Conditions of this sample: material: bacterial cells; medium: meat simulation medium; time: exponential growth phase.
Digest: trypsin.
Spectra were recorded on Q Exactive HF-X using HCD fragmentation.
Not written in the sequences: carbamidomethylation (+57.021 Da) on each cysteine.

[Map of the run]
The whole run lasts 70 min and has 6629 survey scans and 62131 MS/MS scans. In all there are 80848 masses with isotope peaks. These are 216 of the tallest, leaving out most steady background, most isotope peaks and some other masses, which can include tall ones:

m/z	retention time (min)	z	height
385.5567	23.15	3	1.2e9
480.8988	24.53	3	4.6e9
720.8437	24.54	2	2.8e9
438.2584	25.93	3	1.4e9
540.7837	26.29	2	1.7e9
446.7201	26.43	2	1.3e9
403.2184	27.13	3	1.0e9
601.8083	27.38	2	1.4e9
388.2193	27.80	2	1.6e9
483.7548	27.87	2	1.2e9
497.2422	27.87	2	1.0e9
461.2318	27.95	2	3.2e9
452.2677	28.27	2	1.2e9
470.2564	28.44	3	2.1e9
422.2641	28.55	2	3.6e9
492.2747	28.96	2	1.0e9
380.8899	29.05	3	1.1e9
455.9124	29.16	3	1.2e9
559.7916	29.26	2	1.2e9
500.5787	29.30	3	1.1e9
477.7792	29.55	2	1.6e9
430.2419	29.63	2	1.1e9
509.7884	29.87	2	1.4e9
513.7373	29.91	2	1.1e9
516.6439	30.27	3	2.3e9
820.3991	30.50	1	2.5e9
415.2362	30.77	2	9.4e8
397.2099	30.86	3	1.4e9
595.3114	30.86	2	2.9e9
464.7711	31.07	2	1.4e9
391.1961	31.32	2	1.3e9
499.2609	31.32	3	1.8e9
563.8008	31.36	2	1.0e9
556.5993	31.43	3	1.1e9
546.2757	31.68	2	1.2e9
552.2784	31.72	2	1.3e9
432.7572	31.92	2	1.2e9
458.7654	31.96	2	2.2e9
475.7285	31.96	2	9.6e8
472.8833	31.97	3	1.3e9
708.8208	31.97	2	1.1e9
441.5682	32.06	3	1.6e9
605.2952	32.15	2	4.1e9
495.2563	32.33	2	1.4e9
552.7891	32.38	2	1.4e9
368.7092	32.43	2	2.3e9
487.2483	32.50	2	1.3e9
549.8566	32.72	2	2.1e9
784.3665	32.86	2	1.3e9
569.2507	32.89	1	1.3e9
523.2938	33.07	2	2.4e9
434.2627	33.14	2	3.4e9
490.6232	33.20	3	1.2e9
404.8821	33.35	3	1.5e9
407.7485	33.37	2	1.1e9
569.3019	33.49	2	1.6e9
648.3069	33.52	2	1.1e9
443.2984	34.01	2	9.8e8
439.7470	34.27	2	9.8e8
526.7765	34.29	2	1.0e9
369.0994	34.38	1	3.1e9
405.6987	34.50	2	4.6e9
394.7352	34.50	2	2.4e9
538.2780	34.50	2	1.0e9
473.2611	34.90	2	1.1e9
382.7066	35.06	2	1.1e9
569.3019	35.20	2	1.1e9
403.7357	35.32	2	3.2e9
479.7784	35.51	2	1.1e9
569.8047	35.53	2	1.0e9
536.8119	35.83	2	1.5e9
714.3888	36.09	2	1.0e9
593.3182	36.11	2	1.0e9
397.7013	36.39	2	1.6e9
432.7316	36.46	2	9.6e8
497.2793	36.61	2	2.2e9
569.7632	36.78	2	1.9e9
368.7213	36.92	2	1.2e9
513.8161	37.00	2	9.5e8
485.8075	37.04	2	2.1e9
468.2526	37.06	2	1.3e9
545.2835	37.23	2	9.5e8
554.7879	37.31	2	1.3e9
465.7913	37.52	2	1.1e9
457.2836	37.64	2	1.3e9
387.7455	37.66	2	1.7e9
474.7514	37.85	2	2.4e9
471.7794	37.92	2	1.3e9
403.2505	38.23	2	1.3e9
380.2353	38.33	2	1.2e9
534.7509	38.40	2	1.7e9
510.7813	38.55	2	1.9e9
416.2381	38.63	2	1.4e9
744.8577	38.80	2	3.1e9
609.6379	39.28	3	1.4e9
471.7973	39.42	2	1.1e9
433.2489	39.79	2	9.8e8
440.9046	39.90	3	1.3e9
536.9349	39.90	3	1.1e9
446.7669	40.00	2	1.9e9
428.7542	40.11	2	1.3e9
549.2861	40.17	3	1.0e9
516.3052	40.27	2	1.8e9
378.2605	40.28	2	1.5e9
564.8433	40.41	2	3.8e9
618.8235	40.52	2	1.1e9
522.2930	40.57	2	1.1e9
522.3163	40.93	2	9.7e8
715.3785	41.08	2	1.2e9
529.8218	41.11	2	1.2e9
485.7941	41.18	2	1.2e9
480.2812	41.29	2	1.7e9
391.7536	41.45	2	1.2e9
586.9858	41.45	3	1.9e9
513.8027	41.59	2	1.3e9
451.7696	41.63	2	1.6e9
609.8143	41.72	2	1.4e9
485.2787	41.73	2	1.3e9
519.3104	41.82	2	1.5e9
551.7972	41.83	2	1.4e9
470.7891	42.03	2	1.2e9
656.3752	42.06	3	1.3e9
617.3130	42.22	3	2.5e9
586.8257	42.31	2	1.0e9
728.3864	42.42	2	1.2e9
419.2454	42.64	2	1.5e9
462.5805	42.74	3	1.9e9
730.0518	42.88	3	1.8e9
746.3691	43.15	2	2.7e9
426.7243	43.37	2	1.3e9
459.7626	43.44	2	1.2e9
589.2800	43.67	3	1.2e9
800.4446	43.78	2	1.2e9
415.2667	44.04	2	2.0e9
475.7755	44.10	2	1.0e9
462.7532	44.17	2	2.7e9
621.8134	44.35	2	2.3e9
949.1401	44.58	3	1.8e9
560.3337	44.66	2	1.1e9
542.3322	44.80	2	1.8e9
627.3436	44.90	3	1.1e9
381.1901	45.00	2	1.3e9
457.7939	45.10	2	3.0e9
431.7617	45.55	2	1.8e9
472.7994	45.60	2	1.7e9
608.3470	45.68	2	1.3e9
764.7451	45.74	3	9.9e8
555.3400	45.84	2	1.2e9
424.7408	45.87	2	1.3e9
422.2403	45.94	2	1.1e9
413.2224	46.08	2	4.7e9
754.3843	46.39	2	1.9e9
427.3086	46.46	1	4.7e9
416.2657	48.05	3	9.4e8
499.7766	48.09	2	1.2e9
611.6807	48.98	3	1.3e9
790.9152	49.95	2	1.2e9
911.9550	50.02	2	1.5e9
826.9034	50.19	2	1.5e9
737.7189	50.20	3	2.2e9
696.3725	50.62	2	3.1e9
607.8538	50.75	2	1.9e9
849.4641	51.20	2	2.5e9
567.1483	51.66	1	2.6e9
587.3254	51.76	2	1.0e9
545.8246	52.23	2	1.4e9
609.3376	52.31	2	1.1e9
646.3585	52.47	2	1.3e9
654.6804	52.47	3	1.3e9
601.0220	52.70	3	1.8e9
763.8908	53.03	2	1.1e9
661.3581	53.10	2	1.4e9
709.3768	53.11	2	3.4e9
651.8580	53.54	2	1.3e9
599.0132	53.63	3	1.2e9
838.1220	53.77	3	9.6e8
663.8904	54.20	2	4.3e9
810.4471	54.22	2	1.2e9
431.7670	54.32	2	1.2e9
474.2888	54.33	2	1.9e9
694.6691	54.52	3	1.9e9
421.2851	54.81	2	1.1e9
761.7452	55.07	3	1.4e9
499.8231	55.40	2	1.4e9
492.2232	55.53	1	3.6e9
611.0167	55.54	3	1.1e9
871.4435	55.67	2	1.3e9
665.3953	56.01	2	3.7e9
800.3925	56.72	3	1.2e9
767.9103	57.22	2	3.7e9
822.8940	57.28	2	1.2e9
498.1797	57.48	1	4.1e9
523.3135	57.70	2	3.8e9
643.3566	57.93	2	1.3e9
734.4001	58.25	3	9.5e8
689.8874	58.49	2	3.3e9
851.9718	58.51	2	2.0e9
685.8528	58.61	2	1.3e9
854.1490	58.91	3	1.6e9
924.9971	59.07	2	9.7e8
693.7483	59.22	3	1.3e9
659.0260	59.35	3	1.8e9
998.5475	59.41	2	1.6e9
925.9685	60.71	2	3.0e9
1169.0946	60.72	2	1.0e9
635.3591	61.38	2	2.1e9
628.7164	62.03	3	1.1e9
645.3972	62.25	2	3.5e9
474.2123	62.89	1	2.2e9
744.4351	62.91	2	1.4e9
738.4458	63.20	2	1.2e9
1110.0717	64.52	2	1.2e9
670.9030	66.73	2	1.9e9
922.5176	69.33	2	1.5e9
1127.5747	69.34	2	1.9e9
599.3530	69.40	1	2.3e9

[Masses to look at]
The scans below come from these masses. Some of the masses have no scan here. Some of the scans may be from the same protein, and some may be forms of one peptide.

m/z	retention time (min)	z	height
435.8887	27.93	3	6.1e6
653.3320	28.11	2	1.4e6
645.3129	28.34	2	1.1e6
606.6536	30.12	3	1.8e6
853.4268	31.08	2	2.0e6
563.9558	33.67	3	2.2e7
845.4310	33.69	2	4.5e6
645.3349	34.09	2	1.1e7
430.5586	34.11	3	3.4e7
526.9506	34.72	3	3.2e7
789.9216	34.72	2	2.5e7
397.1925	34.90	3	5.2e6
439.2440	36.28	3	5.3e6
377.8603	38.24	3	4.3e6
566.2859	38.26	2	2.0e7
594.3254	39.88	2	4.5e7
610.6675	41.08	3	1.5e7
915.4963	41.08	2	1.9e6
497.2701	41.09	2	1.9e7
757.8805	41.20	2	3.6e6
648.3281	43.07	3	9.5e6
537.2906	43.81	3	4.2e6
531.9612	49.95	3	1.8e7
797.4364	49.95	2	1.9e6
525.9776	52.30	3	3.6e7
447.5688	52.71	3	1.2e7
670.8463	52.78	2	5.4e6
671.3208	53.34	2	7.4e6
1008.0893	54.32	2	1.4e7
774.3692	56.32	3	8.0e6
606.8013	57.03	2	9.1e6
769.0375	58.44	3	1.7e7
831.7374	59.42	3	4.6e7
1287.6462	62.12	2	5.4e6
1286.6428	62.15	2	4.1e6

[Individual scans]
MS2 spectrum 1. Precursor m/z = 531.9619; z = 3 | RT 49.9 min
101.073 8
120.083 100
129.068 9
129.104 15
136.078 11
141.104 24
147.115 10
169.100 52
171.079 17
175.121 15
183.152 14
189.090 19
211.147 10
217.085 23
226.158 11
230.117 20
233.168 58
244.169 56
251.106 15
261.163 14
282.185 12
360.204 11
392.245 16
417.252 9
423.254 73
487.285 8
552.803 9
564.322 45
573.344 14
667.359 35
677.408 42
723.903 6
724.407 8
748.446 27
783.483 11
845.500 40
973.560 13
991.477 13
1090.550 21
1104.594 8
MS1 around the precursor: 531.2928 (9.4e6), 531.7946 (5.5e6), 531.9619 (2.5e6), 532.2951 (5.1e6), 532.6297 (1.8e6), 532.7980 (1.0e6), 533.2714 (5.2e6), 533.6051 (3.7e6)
Identified fragments:
- 147.115: y1 +K
- 244.169: y2 +P
- 973.560: y8
- 487.285: y8++
- 1104.594: y9 +M
- 552.803: y9++
- 667.359: y11++ +TQ
- 723.903: y12++ +L
- 261.163: b2 +FL
- 129.104: y1-H2O
- 226.158: y2-H2O
- 233.168: a2
- 101.073: imm Q
- 120.083: imm F
- 724.407: y12++ M+1
Putative peptide: FLTQMPTRFEVPK 0.99
Source protein: TIGR00282 family metallophosphoesterase (RAK27_06455, A0AAW9JUN1)
Probably mixed in: TDPAIFLER [z=2] - y1 175.121, b2 217.085, y3 417.252, y4 564.322, y5 677.408, y6 748.446, y7 845.500

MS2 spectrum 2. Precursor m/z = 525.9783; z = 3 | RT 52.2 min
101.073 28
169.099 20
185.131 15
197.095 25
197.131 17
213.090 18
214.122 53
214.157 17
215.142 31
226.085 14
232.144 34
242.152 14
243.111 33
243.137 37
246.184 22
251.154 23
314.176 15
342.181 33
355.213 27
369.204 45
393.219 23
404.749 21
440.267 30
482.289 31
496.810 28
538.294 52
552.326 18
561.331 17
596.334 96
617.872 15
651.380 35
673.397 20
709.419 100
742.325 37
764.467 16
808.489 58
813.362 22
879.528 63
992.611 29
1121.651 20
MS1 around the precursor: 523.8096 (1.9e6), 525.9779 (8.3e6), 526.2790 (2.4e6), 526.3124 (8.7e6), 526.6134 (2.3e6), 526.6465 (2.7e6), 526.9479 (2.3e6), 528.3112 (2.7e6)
Identified fragments:
- 232.144: y2 +GR
- 369.204: y3 +H
- 482.289: y4 +L
- 596.334: y5 +N
- 709.419: y6 +I
- 355.213: y6++
- 808.489: y7 +V
- 404.749: y7++
- 879.528: y8 +A
- 440.267: y8++
- 992.611: y9 +L
- 496.810: y9++
- 1121.651: y10 +E
- 561.331: y10++
- 617.872: y11++ +L
- 214.122: b2 +VN
- 342.181: b3 +Q
- 552.326: y10-H2O++
- 673.397: y12-NH3++
- 197.095: b2-NH3
- 185.131: internal LA
- 214.157: internal QL-CO
- 215.142: internal LE-CO
- 242.152: internal QL
- 243.111: internal NQ
- 243.137: internal LE
- 314.176: internal ELA
- 101.073: imm Q
Putative peptide: VNQLELAVINLHGR 0.99
Source protein: TIGR00282 family metallophosphoesterase (RAK27_06455, A0AAW9JUN1)
Probably mixed in: HLFDNDALIYEVK [z=3] - y2 246.184, b2 251.154, y4 538.294, y5 651.380, b6 742.325, y6 764.467, b7 813.362

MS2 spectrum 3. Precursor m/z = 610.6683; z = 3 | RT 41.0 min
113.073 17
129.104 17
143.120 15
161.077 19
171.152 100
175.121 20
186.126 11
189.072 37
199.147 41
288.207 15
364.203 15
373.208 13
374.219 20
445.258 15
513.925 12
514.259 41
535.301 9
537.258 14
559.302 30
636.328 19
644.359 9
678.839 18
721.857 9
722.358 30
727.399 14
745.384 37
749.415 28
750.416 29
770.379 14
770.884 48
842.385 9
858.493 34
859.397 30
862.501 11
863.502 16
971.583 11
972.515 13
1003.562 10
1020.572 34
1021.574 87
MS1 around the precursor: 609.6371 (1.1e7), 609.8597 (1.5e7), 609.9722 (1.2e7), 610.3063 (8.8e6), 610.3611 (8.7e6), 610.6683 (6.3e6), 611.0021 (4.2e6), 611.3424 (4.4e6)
Identified fragments:
- 175.121: y1 +R
- 374.219: y4 +AAG
- 445.258: y5 +A
- 559.302: y6 +N
- 644.359: b5
- 373.208: b6++ +T
- 858.493: b7 +I
- 971.583: b8 +L
- 842.385: y9-NH3
- 727.399: b6-H2O
- 364.203: b6-H2O++
Putative peptide: YRPQVTILNGENAAAGR 0.99
Source protein: TIGR00282 family metallophosphoesterase (RAK27_06455, A0AAW9JUN1)

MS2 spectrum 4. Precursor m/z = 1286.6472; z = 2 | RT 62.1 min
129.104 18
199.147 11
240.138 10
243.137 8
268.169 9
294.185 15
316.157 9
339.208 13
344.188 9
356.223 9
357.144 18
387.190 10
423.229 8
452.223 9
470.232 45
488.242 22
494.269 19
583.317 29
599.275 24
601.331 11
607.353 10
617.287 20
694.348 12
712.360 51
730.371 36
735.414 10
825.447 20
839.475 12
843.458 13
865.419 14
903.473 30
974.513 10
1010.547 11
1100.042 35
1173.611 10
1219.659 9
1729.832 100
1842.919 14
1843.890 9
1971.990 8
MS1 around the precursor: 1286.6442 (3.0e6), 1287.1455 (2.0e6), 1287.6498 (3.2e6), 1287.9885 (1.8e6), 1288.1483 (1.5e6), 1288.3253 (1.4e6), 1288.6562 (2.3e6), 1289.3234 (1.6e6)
Identified fragments:
- 294.185: y2 +FK
- 423.229: y3 +E
- 494.269: y4 +A
- 607.353: y5 +L
- 735.414: y6 +Q
- 1010.547: y8 +FQ
- 1173.611: y9 +Y
- 1729.832: y14
- 865.419: y14++
- 1842.919: y15 +L
- 316.157: b3 +LSD
- 387.190: b4 +A
- 488.242: b5 +T
- 601.331: b6 +I
- 730.371: b7 +E
- 843.458: b8 +L
- 129.104: y1-H2O
- 470.232: b5-H2O
- 583.317: b6-H2O
- 712.360: b7-H2O
- 825.447: b8-H2O
- 243.137: internal IE
- 344.188: internal TIE
- 356.223: internal IEL
Putative peptide: LSDATIELPTDQDYFQQLAEFK 0.99
Source protein: Cysteine--tRNA ligase (cysS, A0AAW9JV84)

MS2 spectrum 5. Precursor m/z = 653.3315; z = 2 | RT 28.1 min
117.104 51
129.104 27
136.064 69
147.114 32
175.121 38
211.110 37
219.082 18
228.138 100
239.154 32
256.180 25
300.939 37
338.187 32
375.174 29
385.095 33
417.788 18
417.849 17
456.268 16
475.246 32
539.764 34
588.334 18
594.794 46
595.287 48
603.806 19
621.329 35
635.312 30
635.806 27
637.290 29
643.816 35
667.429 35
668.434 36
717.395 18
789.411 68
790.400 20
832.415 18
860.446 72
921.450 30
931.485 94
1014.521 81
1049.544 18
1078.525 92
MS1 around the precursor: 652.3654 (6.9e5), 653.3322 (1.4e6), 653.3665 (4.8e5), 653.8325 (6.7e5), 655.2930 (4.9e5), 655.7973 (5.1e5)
Identified fragments:
- 175.121: y1 +R
- 338.187: y2 +Y
- 475.246: y3 +H
- 588.334: y4 +L
- 789.411: y6 +SN
- 860.446: y7 +A
- 931.485: y8 +A
- 1078.525: y9 +M[Oxidation]
- 539.764: y9++
- 228.138: b2 +VQ
- 375.174: b3 +M[Oxidation]
- 1014.521: y9-CH4SO
- 594.794: y10-H2O++
- 595.287: y10-NH3++
- 211.110: b2-NH3
- 621.329: parent-CH4SO++
- 219.082: internal M[Oxidation]A
Putative peptide: VQM[Oxidation]AASNLHYR 0.99
Source protein: Cysteine--tRNA ligase (cysS, A0AAW9JV84)

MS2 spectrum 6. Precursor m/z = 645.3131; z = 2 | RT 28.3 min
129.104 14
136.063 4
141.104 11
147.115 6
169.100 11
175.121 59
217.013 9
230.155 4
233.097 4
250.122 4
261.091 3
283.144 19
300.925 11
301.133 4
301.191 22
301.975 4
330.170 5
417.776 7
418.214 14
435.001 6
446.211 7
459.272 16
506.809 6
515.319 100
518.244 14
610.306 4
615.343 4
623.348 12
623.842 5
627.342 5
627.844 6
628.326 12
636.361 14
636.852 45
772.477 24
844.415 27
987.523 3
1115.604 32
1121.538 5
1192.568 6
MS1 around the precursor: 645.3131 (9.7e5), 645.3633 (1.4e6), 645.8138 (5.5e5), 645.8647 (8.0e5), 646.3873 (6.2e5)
Identified fragments:
- 147.115: y1 +K
- 301.191: y3 +PG
- 844.415: y8
- 1121.538: y10 +NY
- 1192.568: y11 +A
- 169.100: b2 +PA
- 283.144: b3 +N
- 446.211: b4 +Y
- 129.104: y1-H2O
- 141.104: a2
- 418.214: a4
Putative peptide: PANYPEDTTPGK 0.99
Source protein: TIGR00282 family metallophosphoesterase (RAK27_06455, A0AAW9JUN1)

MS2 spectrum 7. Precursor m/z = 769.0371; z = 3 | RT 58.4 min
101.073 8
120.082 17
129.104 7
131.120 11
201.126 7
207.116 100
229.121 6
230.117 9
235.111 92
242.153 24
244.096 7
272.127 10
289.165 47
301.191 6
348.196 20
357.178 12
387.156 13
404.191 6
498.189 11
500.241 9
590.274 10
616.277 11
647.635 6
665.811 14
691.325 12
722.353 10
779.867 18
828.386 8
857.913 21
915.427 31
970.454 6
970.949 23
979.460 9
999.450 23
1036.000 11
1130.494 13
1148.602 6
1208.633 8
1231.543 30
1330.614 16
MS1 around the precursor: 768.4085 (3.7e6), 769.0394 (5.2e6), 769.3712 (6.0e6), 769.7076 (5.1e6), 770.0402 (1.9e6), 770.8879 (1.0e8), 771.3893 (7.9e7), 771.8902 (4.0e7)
Identified fragments:
- 289.165: y2 +NR
- 404.191: y3 +D
- 590.274: y4 +W
- 691.325: y5 +T
- 828.386: y6 +H
- 999.450: y8 +GN
- 1130.494: y9 +M
- 1231.543: y10 +T
- 616.277: y10++
- 1330.614: y11 +V
- 665.811: y11++
- 722.353: y12++ +I
- 779.867: y13++ +D
- 857.913: y15++ +GV
- 915.427: y16++ +D
- 979.460: y17++ +Q
- 1036.000: y18++ +L
- 235.111: b2 +SF
- 348.196: b3 +L
- 970.454: y17-H2O++
- 970.949: y17-NH3++
- 207.116: a2
- 201.126: internal VT
- 229.121: internal DI
- 242.153: internal LQ
- 244.096: internal QD
- 272.127: internal DGV
- 357.178: internal LQD
- 387.156: internal DGVD
- 101.073: imm Q
- 120.082: imm F
Putative peptide: SFLQDGVDIVTMGNHTWDNR 0.99
Source protein: TIGR00282 family metallophosphoesterase (RAK27_06455, A0AAW9JUN1)

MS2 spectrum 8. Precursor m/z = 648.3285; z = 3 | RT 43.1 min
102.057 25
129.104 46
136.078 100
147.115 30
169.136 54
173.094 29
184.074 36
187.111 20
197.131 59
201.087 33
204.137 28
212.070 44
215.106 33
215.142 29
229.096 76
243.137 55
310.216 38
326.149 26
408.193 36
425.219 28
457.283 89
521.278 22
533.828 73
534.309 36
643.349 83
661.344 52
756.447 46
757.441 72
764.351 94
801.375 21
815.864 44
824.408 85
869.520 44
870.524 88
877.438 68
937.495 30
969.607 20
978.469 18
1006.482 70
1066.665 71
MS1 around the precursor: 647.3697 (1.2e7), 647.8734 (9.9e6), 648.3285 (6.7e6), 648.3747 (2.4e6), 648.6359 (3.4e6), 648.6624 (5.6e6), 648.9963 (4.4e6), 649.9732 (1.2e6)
Identified fragments:
- 147.115: y1 +K
- 764.351: y8
- 877.438: y9 +L
- 1006.482: y10 +E
- 661.344: b6
- 824.408: b7 +Y
- 937.495: b8 +I
- 129.104: y1-H2O
- 102.057: imm E
- 136.078: imm Y
Putative peptide: KTLSACYIELDDSTGAAK 0.90
Source protein: TIGR00282 family metallophosphoesterase (RAK27_06455, A0AAW9JUN1)
Probably mixed in: NNPVLIGEPGVGK [z=2] - y2 204.137, b2 229.096, b3 326.149, b4 425.219, y5 457.283, y7 643.349, y9 869.520

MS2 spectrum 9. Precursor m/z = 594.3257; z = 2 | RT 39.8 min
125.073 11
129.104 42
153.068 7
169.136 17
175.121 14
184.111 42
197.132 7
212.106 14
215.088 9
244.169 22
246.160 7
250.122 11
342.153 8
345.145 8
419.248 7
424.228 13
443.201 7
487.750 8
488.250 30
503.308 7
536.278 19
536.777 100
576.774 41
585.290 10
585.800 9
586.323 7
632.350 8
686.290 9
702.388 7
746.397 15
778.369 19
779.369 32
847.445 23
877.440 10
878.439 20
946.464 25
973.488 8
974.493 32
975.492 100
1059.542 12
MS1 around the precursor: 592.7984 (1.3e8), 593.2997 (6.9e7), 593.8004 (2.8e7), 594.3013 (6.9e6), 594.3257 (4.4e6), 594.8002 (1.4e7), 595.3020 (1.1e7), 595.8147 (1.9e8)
Identified fragments:
- 175.121: y1 +R
- 246.160: y2 +A
- 702.388: y6
- 946.464: y8 +ED
- 1059.542: y9 +I
Putative peptide: KIEDLVDEAR 0.90
Source protein: TIGR00282 family metallophosphoesterase (RAK27_06455, A0AAW9JUN1)

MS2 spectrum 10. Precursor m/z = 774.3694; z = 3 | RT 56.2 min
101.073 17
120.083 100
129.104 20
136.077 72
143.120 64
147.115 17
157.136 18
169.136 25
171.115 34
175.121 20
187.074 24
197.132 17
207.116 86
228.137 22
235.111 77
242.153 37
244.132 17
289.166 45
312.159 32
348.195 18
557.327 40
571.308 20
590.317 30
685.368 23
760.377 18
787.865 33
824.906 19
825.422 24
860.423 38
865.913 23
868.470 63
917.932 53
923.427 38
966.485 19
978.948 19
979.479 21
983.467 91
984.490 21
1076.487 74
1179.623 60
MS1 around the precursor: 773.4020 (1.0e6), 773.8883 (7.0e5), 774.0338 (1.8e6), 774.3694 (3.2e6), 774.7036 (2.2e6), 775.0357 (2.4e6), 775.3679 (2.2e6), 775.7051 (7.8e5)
Relative to scan 7, this peptide measures about 16.00 Da heavier. Recurring here: that scan's b2, b3 and y2. Moved by the same mass, divided by the ion's charge: that scan's y13++ to 787.865, y15++ to 865.913, y16++ to 923.427.
Identified fragments:
- 175.121: y1 +R
- 289.166: y2 +N
- 787.865: y13++
- 865.913: y15++ +GV
- 923.427: y16++ +D
- 235.111: b2 +SF
- 348.195: b3 +L
- 978.948: y17-NH3++
- 207.116: a2
- 101.073: imm Q
- 120.083: imm F
Putative peptide: SFLQDGVDIVTM[Oxidation]GNHTWDNR 0.90
Source protein: TIGR00282 family metallophosphoesterase (RAK27_06455, A0AAW9JUN1)

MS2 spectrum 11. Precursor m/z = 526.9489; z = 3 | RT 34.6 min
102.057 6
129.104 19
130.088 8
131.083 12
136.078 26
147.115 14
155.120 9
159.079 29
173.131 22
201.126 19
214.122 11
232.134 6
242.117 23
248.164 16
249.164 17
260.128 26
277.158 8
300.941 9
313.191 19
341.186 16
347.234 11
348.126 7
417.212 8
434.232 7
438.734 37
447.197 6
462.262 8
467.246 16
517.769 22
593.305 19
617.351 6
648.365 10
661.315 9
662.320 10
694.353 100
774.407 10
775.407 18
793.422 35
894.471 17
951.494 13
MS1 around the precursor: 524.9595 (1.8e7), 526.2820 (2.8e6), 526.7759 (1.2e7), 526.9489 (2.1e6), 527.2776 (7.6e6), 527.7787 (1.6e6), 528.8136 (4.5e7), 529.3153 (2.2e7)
Identified fragments:
- 147.115: y1 +K
- 434.232: y4 +SEA
- 648.365: y6 +TI
- 617.351: b5
- 130.088: y1-NH3
- 201.126: y2-NH3
- 136.078: imm Y
Putative peptide: RPISYNEATISEAK 0.90
Source protein: Cysteine--tRNA ligase (cysS, A0AAW9JV84)

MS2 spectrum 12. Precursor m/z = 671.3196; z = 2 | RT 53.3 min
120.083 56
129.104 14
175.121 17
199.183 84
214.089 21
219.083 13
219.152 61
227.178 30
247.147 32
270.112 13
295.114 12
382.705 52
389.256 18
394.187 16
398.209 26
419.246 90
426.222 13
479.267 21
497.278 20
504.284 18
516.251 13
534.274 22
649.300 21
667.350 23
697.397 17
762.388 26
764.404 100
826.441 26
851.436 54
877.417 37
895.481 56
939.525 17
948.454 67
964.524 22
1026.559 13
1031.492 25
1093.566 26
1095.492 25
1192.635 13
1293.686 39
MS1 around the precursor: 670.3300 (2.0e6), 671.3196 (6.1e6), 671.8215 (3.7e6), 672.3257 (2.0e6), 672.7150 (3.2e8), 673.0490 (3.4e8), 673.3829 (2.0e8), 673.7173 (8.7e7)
Identified fragments:
- 175.121: y1 +R
- 419.246: y3 +PF
- 534.274: y4 +D
- 649.300: y5 +D
- 762.388: y6 +L
- 877.417: y7 +D
- 948.454: y8 +A
- 1095.492: y9 +M[Oxidation]
- 247.147: b2 +VF
- 394.187: b3 +M[Oxidation]
- 1031.492: y9-CH4SO
- 516.251: b5-CH4SO
- 219.152: a2
- 120.083: imm F
Putative peptide: VFM[Oxidation]ADLDDPFR 0.99
Source protein: TIGR00282 family metallophosphoesterase (RAK27_06455, A0AAW9JUN1)

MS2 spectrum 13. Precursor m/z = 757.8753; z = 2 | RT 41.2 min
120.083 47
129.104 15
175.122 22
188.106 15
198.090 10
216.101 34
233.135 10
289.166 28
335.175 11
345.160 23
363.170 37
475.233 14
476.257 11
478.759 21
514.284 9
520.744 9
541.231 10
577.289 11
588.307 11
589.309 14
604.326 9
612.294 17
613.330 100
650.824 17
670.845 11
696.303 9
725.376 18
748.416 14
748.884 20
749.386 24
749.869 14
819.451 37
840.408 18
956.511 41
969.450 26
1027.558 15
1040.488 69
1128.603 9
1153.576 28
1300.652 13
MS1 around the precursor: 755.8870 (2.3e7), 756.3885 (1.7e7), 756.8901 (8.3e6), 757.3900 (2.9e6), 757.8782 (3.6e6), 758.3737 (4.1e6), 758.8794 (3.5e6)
Identified fragments:
- 175.122: y1 +R
- 748.416: y6
- 819.451: y7 +A
- 956.511: y8 +H
- 478.759: y8++
- 1027.558: y9 +A
- 514.284: y9++
- 1128.603: y10 +T
- 613.330: y11++ +P
- 670.845: y12++ +D
- 696.303: b7
- 604.326: y11-H2O++
- 541.231: b6-H2O
Putative peptide: SSDPTAHAEMSLIR 0.99
Source protein: Nucleoside deaminase (RAK27_11455, A0AAW9JUK0)

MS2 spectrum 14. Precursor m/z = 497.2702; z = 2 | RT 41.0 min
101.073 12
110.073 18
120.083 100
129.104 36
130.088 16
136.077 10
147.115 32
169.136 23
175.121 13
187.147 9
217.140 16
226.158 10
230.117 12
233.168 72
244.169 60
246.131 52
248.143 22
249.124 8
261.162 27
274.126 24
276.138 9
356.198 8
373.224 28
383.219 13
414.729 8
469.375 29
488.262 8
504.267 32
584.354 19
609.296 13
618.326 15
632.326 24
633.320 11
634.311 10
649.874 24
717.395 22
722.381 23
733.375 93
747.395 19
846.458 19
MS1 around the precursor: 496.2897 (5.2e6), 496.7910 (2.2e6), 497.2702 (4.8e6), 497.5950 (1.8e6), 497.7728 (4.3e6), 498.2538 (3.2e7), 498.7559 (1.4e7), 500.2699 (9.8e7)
Relative to scan 1, the neutral mass is about 600.34 Da lighter. Shared peaks include scan 1's b2. Shifted by that mass: scan 1's y8 to 373.224 (y3 here), y9 to 504.267 (y4 here).
Identified fragments:
- 175.121: y1 +R
- 373.224: y3 +PT
- 504.267: y4 +M
- 632.326: y5 +Q
- 733.375: y6 +T
- 846.458: y7 +L
- 261.162: b2 +FL
- 356.198: y3-NH3
- 414.729: y7-H2O++
- 233.168: a2
- 488.262: parent-H2O++
- 230.117: internal TQ
- 101.073: imm Q
- 120.083: imm F
Putative peptide: FLTQMPTR 0.99
Source protein: TIGR00282 family metallophosphoesterase (RAK27_06455, A0AAW9JUN1)

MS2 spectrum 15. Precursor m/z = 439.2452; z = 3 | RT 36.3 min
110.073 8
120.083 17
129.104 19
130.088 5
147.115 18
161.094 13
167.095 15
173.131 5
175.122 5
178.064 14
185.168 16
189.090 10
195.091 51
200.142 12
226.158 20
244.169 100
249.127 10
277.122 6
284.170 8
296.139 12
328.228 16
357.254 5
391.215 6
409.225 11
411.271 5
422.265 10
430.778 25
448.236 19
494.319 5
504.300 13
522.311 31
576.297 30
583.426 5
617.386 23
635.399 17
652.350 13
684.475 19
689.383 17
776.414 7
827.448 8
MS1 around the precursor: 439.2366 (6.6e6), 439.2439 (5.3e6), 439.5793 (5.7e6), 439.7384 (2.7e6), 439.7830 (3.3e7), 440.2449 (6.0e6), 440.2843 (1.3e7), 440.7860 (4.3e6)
Identified fragments:
- 147.115: y1 +K
- 284.170: y2 +H
- 827.448: y7
- 130.088: y1-NH3
- 576.297: b10-H2O++
- 185.168: a2
- 110.073: imm H
- 120.083: imm F
Putative peptide: IVFETQNSIHK 0.55
Source protein: Nucleoside deaminase (RAK27_11455, A0AAW9JUK0), if the peptide is right

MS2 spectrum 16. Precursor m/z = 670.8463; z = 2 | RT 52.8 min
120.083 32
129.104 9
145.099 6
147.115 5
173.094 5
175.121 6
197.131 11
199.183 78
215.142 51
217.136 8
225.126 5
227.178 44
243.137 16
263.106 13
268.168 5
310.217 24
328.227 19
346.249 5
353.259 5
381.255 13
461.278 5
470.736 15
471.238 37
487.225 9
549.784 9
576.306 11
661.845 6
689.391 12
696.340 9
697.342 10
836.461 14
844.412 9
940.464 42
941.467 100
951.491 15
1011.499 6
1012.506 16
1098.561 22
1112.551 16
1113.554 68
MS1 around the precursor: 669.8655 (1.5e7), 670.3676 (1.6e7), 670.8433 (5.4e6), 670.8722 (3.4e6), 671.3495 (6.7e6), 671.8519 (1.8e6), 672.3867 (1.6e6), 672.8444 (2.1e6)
Identified fragments:
- 147.115: y1 +K
- 346.249: y3 +AK
- 461.278: y4 +D
- 576.306: y5 +D
- 689.391: y6 +I
- 836.461: y7 +F
- 951.491: y8 +D
- 1098.561: y9 +F
- 549.784: y9++
- 243.137: b2 +EI
- 129.104: y1-H2O
- 225.126: b2-H2O
- 487.225: b4-H2O
- 215.142: a2
- 661.845: parent-H2O++
- 120.083: imm F
Putative peptide: EIFDFIDDAKK 0.90
Source protein: TIGR00282 family metallophosphoesterase (RAK27_06455, A0AAW9JUN1)
Probably mixed in: IITAPFSSEAFR [z=2] - y1 175.121, b2 227.178, b3 328.227, y6 696.340, y8 940.464, y9 1011.499, y10 1112.551

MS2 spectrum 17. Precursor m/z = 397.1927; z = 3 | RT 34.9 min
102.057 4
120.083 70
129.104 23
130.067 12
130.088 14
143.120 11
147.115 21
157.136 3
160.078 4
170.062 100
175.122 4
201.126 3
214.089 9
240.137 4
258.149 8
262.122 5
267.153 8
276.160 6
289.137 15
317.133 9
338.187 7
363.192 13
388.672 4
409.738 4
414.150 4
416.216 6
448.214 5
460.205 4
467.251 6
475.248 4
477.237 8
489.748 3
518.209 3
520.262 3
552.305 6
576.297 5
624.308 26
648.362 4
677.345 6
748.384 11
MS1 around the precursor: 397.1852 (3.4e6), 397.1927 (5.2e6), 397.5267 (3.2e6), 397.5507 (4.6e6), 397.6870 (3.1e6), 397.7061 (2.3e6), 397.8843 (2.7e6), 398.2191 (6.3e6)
Identified fragments:
- 175.122: y1 +R
- 338.187: y2 +Y
- 475.248: y3 +H
- 576.297: y4 +T
- 677.345: y5 +T
- 748.384: y6 +A
- 448.214: y7++ +M[Oxidation]
- 416.216: y7-CH4SO++
- 267.153: a2
- 120.083: imm F
Putative peptide: FFM[Oxidation]ATTHYR 0.99
Source protein: Cysteine--tRNA ligase (cysS, A0AAW9JV84)

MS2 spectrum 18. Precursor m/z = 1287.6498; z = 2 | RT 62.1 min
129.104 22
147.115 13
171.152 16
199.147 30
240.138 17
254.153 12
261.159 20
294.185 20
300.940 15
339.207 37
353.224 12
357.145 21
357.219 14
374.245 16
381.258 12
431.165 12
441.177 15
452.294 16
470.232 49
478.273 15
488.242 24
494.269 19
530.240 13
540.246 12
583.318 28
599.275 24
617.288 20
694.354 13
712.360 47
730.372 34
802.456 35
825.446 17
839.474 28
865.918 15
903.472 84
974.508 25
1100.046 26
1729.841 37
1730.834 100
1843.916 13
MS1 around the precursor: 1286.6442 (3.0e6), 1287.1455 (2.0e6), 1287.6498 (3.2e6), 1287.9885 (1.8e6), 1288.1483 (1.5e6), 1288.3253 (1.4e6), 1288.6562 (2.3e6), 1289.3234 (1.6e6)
Identified fragments:
- 147.115: y1 +K
- 294.185: y2 +F
- 494.269: y4 +AE
- 1729.841: y14
- 488.242: b5
- 730.372: b7 +IE
- 129.104: y1-H2O
- 470.232: b5-H2O
- 583.318: b6-H2O
- 712.360: b7-H2O
- 825.446: b8-H2O
- 1730.834: y14 M+1
Putative peptide: LSDATIELPTDQDYFQQLAEFK selected as M+2 0.45; alternatively LSDATIELPTDQDYFQ[Deamidated]QLAEFK selected as M+1 0.05
Source protein: Cysteine--tRNA ligase (cysS, A0AAW9JV84), if the peptide is right

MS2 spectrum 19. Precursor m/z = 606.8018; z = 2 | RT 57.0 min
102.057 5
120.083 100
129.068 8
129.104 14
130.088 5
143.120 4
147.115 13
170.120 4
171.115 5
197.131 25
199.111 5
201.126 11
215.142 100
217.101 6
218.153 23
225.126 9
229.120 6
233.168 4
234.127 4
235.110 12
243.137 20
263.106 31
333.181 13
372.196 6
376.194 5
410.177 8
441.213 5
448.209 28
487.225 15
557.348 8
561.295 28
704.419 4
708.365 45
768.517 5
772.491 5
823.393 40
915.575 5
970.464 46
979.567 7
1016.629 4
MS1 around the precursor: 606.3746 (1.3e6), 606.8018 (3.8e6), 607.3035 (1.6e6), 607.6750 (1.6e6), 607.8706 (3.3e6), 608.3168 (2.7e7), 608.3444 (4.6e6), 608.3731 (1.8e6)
Against scan 16, the neutral mass is about 128.09 Da lighter. The peaks in common include scan 16's b2 and y1. Shifted by that mass: that scan's y4 to 333.181 (y3 here), y5 to 448.209 (y4 here), y6 to 561.295 (y5 here), y7 to 708.365 (y6 here), y8 to 823.393 (y7 here).
Identified fragments:
- 147.115: y1 +K
- 218.153: y2 +A
- 333.181: y3 +D
- 448.209: y4 +D
- 561.295: y5 +I
- 708.365: y6 +F
- 823.393: y7 +D
- 970.464: y8 +F
- 243.137: b2 +EI
- 129.104: y1-H2O
- 130.088: y1-NH3
- 201.126: y2-NH3
- 225.126: b2-H2O
- 372.196: b3-H2O
- 487.225: b4-H2O
- 102.057: a1
- 215.142: a2
- 229.120: internal ID
- 235.110: internal FD-CO
- 263.106: internal FD
- 376.194: internal IFD
- 410.177: internal FDF
- 120.083: imm F
Putative peptide: EIFDFIDDAK 0.99
Source protein: TIGR00282 family metallophosphoesterase (RAK27_06455, A0AAW9JUN1)

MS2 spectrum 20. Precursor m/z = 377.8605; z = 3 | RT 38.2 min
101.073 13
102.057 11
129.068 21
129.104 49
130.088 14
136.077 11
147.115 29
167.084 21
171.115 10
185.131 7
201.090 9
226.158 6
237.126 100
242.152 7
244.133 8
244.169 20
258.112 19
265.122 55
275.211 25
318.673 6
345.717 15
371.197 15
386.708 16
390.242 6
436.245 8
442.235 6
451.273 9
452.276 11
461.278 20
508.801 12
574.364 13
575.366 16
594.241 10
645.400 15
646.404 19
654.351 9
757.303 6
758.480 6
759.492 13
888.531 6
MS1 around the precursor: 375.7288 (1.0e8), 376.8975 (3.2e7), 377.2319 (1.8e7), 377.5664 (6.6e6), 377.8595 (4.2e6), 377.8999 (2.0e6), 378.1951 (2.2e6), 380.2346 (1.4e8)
Identified fragments:
- 147.115: y1 +K
- 244.169: y2 +P
- 386.708: y6++
- 436.245: y7++ +V
- 130.088: y1-NH3
- 594.241: b5-H2O
- 757.303: b6-H2O
- 102.057: a1
- 136.077: imm Y
Putative peptide: EMVHDYLPK 0.99
Source protein: TIGR00282 family metallophosphoesterase (RAK27_06455, A0AAW9JUN1)

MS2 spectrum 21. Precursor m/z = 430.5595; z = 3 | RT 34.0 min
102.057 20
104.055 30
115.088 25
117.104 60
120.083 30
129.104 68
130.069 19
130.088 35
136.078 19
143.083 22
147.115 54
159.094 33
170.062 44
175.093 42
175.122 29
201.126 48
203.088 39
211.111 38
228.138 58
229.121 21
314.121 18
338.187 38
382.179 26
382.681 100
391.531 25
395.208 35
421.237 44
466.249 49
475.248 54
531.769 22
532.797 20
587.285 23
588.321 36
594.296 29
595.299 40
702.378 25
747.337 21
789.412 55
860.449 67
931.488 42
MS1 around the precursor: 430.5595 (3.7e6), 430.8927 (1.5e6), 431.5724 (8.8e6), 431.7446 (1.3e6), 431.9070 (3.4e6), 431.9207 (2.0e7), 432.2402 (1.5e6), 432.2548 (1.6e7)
Compared with scan 5, the neutral mass is about 15.99 Da lighter. Recurring here: scan 5's b2, y1, y2, y3, y6, y7 and y8. Shifted by that mass, divided by the ion's charge: that scan's y9++ to 531.769.
Identified fragments:
- 175.122: y1 +R
- 338.187: y2 +Y
- 475.248: y3 +H
- 702.378: y5 +NL
- 789.412: y6 +S
- 395.208: y6++
- 860.449: y7 +A
- 931.488: y8 +A
- 466.249: y8++
- 531.769: y9++ +M
- 228.138: b2 +VQ
- 587.285: y10-NH3++
- 211.111: b2-NH3
- 115.088: internal AA-CO
- 143.083: internal AA
- 175.093: internal MA-CO
- 203.088: internal MA
- 104.055: imm M
- 136.078: imm Y
Putative peptide: VQMAASNLHYR 0.99
Source protein: Cysteine--tRNA ligase (cysS, A0AAW9JV84)

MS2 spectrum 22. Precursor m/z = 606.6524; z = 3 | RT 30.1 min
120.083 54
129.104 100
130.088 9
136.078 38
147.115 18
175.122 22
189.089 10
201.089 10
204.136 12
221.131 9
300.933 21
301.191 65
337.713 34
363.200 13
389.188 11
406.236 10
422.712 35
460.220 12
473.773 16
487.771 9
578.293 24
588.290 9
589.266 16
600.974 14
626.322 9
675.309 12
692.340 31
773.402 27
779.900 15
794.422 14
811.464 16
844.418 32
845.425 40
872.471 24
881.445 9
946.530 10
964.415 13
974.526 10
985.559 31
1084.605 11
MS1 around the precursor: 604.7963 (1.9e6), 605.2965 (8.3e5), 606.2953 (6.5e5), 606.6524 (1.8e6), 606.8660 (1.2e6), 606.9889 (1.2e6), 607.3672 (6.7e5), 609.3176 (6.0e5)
Compared with scan 6, this peptide measures about 528.32 Da heavier. Shared peaks include scan 6's y1, y3 and y8. Moved by the same mass: scan 6's b3 to 811.464 (b7 here), b4 to 974.526 (b8 here).
Identified fragments:
- 147.115: y1 +K
- 204.136: y2 +G
- 301.191: y3 +P
- 844.418: y8
- 422.712: y8++
- 779.900: y14++
- 845.425: y15++ +M
- 811.464: b7
- 406.236: b7++
- 974.526: b8 +Y
- 487.771: b8++
- 129.104: y1-H2O
- 130.088: y1-NH3
- 794.422: b7-NH3
- 600.974: parent-NH3+++
- 136.078: imm Y
Putative peptide: KMIRPANYPEDTTPGK 0.90
Source protein: TIGR00282 family metallophosphoesterase (RAK27_06455, A0AAW9JUN1)

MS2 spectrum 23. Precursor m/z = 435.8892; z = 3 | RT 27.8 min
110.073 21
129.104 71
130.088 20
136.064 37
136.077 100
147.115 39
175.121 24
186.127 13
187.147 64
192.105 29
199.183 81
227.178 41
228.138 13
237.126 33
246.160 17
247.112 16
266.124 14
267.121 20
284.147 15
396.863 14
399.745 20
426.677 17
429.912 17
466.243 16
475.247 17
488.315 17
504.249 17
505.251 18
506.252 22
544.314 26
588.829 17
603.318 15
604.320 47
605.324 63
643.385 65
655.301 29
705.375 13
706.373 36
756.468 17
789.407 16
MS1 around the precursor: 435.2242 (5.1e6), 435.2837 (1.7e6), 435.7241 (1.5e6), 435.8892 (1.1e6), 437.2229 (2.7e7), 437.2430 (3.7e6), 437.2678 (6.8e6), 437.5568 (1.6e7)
Same neutral mass as scan 5, in a different charge state and at about the same time. The peaks in common include scan 5's b2, y1, y3 and y6.
Identified fragments:
- 175.121: y1 +R
- 475.247: y3 +HY
- 789.407: y6 +SNL
- 466.243: y8++ +AA
- 228.138: b2 +VQ
- 110.073: imm H
- 136.077: imm Y
Putative peptide: VQM[Oxidation]AASNLHYR 0.99
Source protein: Cysteine--tRNA ligase (cysS, A0AAW9JV84)

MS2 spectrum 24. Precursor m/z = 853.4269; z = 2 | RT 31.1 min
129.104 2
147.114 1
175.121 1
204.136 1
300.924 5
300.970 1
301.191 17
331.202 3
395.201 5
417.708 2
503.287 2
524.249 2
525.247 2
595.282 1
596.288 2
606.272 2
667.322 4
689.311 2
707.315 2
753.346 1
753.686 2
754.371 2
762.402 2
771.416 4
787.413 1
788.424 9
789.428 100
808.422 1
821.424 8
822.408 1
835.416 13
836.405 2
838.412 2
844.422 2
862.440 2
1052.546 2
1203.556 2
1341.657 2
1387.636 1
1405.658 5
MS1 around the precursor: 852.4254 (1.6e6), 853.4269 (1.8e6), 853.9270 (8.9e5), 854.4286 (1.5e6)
Relative to scan 22, the neutral mass is about 112.10 Da lighter. Shared peaks include scan 22's y1, y2 and y3. Shifted by that mass: scan 22's b8 to 862.440 (b7 here).
Identified fragments:
- 147.114: y1 +K
- 204.136: y2 +G
- 301.191: y3 +P
- 503.287: y5 +TT
- 862.440: b7
- 1203.556: b10 +PED
- 1405.658: b12 +TT
- 129.104: y1-H2O
- 1341.657: b12-CH4SO
- 1387.636: b12-H2O
- 821.424: parent-CH4SO++
- 844.422: parent-H2O++
Putative peptide: M[Oxidation]IRPANYPEDTTPGK 0.90
Source protein: TIGR00282 family metallophosphoesterase (RAK27_06455, A0AAW9JUN1)

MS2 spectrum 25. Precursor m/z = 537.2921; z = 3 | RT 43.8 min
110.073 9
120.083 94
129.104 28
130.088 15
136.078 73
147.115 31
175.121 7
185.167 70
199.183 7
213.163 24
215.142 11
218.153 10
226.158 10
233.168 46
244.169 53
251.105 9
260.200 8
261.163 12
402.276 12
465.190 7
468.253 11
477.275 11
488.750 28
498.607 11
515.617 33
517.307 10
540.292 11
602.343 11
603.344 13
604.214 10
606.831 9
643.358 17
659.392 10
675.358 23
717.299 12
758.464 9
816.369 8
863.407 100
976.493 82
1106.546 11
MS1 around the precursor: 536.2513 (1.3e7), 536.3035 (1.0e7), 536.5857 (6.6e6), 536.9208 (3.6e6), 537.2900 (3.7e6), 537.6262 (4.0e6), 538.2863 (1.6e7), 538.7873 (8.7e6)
Relative to scan 1, the neutral mass is about 15.99 Da heavier. Recurring here: that scan's b2, y1 and y2. Shifted by that mass, divided by the ion's charge: that scan's y11++ to 675.358.
Identified fragments:
- 147.115: y1 +K
- 244.169: y2 +P
- 675.358: y11++
- 261.163: b2 +FL
- 130.088: y1-NH3
- 233.168: a2
- 120.083: imm F
Putative peptide: FLTQM[Oxidation]PTRFEVPK 0.90
Source protein: TIGR00282 family metallophosphoesterase (RAK27_06455, A0AAW9JUN1)

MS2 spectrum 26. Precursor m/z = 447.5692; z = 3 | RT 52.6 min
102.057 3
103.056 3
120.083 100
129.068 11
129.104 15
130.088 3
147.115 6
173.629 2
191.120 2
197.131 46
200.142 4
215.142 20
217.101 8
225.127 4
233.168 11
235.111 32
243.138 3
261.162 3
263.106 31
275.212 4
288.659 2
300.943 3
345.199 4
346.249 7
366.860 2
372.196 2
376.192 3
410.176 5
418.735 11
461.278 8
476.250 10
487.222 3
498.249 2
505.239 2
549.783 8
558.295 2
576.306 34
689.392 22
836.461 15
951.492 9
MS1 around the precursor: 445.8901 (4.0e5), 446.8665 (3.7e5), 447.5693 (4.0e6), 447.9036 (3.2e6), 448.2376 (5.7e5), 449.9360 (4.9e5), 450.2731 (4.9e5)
Same neutral mass as scan 16, in a different charge state and at about the same time. Shared peaks include that scan's y1, y3, y4, y5, y6, y7, y8 and y9++.
Identified fragments:
- 147.115: y1 +K
- 275.212: y2 +K
- 346.249: y3 +A
- 173.629: y3++
- 461.278: y4 +D
- 576.306: y5 +D
- 288.659: y5++
- 689.392: y6 +I
- 345.199: y6++
- 836.461: y7 +F
- 418.735: y7++
- 951.492: y8 +D
- 476.250: y8++
- 549.783: y9++ +F
- 366.860: y9+++
- 243.138: b2 +EI
- 505.239: b4 +FD
- 129.104: y1-H2O
- 130.088: y1-NH3
- 558.295: y5-H2O
- 225.127: b2-H2O
- 372.196: b3-H2O
- 487.222: b4-H2O
- 102.057: a1
- 215.142: a2
- 200.142: internal AK
- 233.168: internal IF-CO
- 235.111: internal FD-CO
- 261.162: internal IF
- 263.106: internal FD
- 376.192: internal IFD
- 410.176: internal FDF
- 120.083: imm F
Putative peptide: EIFDFIDDAKK 0.99
Source protein: TIGR00282 family metallophosphoesterase (RAK27_06455, A0AAW9JUN1)

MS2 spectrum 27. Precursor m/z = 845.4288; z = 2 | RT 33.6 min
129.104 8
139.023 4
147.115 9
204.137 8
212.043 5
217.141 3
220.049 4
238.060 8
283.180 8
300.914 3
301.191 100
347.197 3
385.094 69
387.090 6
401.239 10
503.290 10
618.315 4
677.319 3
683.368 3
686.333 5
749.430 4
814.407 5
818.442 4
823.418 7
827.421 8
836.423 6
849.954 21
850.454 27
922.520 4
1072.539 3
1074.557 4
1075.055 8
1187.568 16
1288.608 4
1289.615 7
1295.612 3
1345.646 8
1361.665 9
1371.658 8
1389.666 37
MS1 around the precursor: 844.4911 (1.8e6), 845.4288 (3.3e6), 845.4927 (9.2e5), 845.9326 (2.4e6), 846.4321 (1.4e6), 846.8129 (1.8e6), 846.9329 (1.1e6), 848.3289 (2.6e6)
Compared with scan 24, this peptide measures about 16.00 Da lighter. The peaks in common include that scan's y1, y2, y3 and y5. Shifted by that mass: scan 24's b10 to 1187.568, b12 to 1389.666.
Identified fragments:
- 147.115: y1 +K
- 204.137: y2 +G
- 301.191: y3 +P
- 503.290: y5 +TT
- 618.315: y6 +D
- 1289.615: y12
- 401.239: b3 +MIR
- 683.368: b6 +PAN
- 1072.539: b9 +YPE
- 1187.568: b10 +D
- 1288.608: b11 +T
- 1389.666: b12 +T
- 129.104: y1-H2O
- 283.180: y3-H2O
- 1371.658: b12-H2O
- 686.333: b12-H2O++
- 217.141: a2
- 1361.665: a12
- 836.423: parent-H2O++
Putative peptide: MIRPANYPEDTTPGK 0.99
Source protein: TIGR00282 family metallophosphoesterase (RAK27_06455, A0AAW9JUN1)

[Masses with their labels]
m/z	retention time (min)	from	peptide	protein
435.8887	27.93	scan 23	VQM[Oxidation]AASNLHYR	cysS
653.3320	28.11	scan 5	VQM[Oxidation]AASNLHYR	cysS
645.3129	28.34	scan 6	PANYPEDTTPGK	TIGR00282 family metallophosphoesterase (A0AAW9JUN1)
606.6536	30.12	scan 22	KMIRPANYPEDTTPGK	TIGR00282 family metallophosphoesterase (A0AAW9JUN1)
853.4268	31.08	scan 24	M[Oxidation]IRPANYPEDTTPGK	TIGR00282 family metallophosphoesterase (A0AAW9JUN1)
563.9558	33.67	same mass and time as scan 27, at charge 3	MIRPANYPEDTTPGK	TIGR00282 family metallophosphoesterase (A0AAW9JUN1)
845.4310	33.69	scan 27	MIRPANYPEDTTPGK	TIGR00282 family metallophosphoesterase (A0AAW9JUN1)
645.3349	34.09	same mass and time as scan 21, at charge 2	VQMAASNLHYR	cysS
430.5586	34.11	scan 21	VQMAASNLHYR	cysS
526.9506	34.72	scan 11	RPISYNEATISEAK	cysS
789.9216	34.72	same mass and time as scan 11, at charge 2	RPISYNEATISEAK	cysS
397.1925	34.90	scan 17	FFM[Oxidation]ATTHYR	cysS
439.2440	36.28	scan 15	IVFETQNSIHK (uncertain)	Nucleoside deaminase (A0AAW9JUK0), if the peptide is right
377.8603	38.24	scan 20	EMVHDYLPK	TIGR00282 family metallophosphoesterase (A0AAW9JUN1)
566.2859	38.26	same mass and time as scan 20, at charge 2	EMVHDYLPK	TIGR00282 family metallophosphoesterase (A0AAW9JUN1)
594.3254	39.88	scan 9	KIEDLVDEAR	TIGR00282 family metallophosphoesterase (A0AAW9JUN1)
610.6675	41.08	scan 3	YRPQVTILNGENAAAGR	TIGR00282 family metallophosphoesterase (A0AAW9JUN1)
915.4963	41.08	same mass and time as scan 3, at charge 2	YRPQVTILNGENAAAGR	TIGR00282 family metallophosphoesterase (A0AAW9JUN1)
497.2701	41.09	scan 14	FLTQMPTR	TIGR00282 family metallophosphoesterase (A0AAW9JUN1)
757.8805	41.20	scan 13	SSDPTAHAEMSLIR	Nucleoside deaminase (A0AAW9JUK0)
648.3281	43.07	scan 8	KTLSACYIELDDSTGAAK	TIGR00282 family metallophosphoesterase (A0AAW9JUN1)
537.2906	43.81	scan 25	FLTQM[Oxidation]PTRFEVPK	TIGR00282 family metallophosphoesterase (A0AAW9JUN1)
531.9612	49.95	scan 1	FLTQMPTRFEVPK	TIGR00282 family metallophosphoesterase (A0AAW9JUN1)
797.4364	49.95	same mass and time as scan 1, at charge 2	FLTQMPTRFEVPK	TIGR00282 family metallophosphoesterase (A0AAW9JUN1)
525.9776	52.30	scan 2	VNQLELAVINLHGR	TIGR00282 family metallophosphoesterase (A0AAW9JUN1)
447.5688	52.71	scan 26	EIFDFIDDAKK	TIGR00282 family metallophosphoesterase (A0AAW9JUN1)
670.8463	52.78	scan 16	EIFDFIDDAKK	TIGR00282 family metallophosphoesterase (A0AAW9JUN1)
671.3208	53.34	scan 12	VFM[Oxidation]ADLDDPFR	TIGR00282 family metallophosphoesterase (A0AAW9JUN1)
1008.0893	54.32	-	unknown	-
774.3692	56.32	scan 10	SFLQDGVDIVTM[Oxidation]GNHTWDNR	TIGR00282 family metallophosphoesterase (A0AAW9JUN1)
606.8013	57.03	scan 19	EIFDFIDDAK	TIGR00282 family metallophosphoesterase (A0AAW9JUN1)
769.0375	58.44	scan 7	SFLQDGVDIVTMGNHTWDNR	TIGR00282 family metallophosphoesterase (A0AAW9JUN1)
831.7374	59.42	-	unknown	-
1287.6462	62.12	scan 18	LSDATIELPTDQDYFQQLAEFK selected as M+2 (only a guess)	cysS, if the peptide is right
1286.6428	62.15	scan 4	LSDATIELPTDQDYFQQLAEFK	cysS

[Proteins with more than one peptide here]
- Scans 1, 2, 3, 6, 7, 8, 9, 10, 12, 14, 16, 19, 20, 22, 24, 25, 26 and 27: 14 peptides of TIGR00282 family metallophosphoesterase (RAK27_06455, A0AAW9JUN1). These scans cover residues 16-24, 29-45, 54-99, 106-140, 218-230 and 234-251 of its 269 residues.
- Scans 4, 5, 11, 17, 21 and 23: 4 peptides of Cysteine--tRNA ligase (cysS, A0AAW9JV84). These scans cover residues 294-316 and 322-354 of its 469 residues. Scan 18 may belong here too.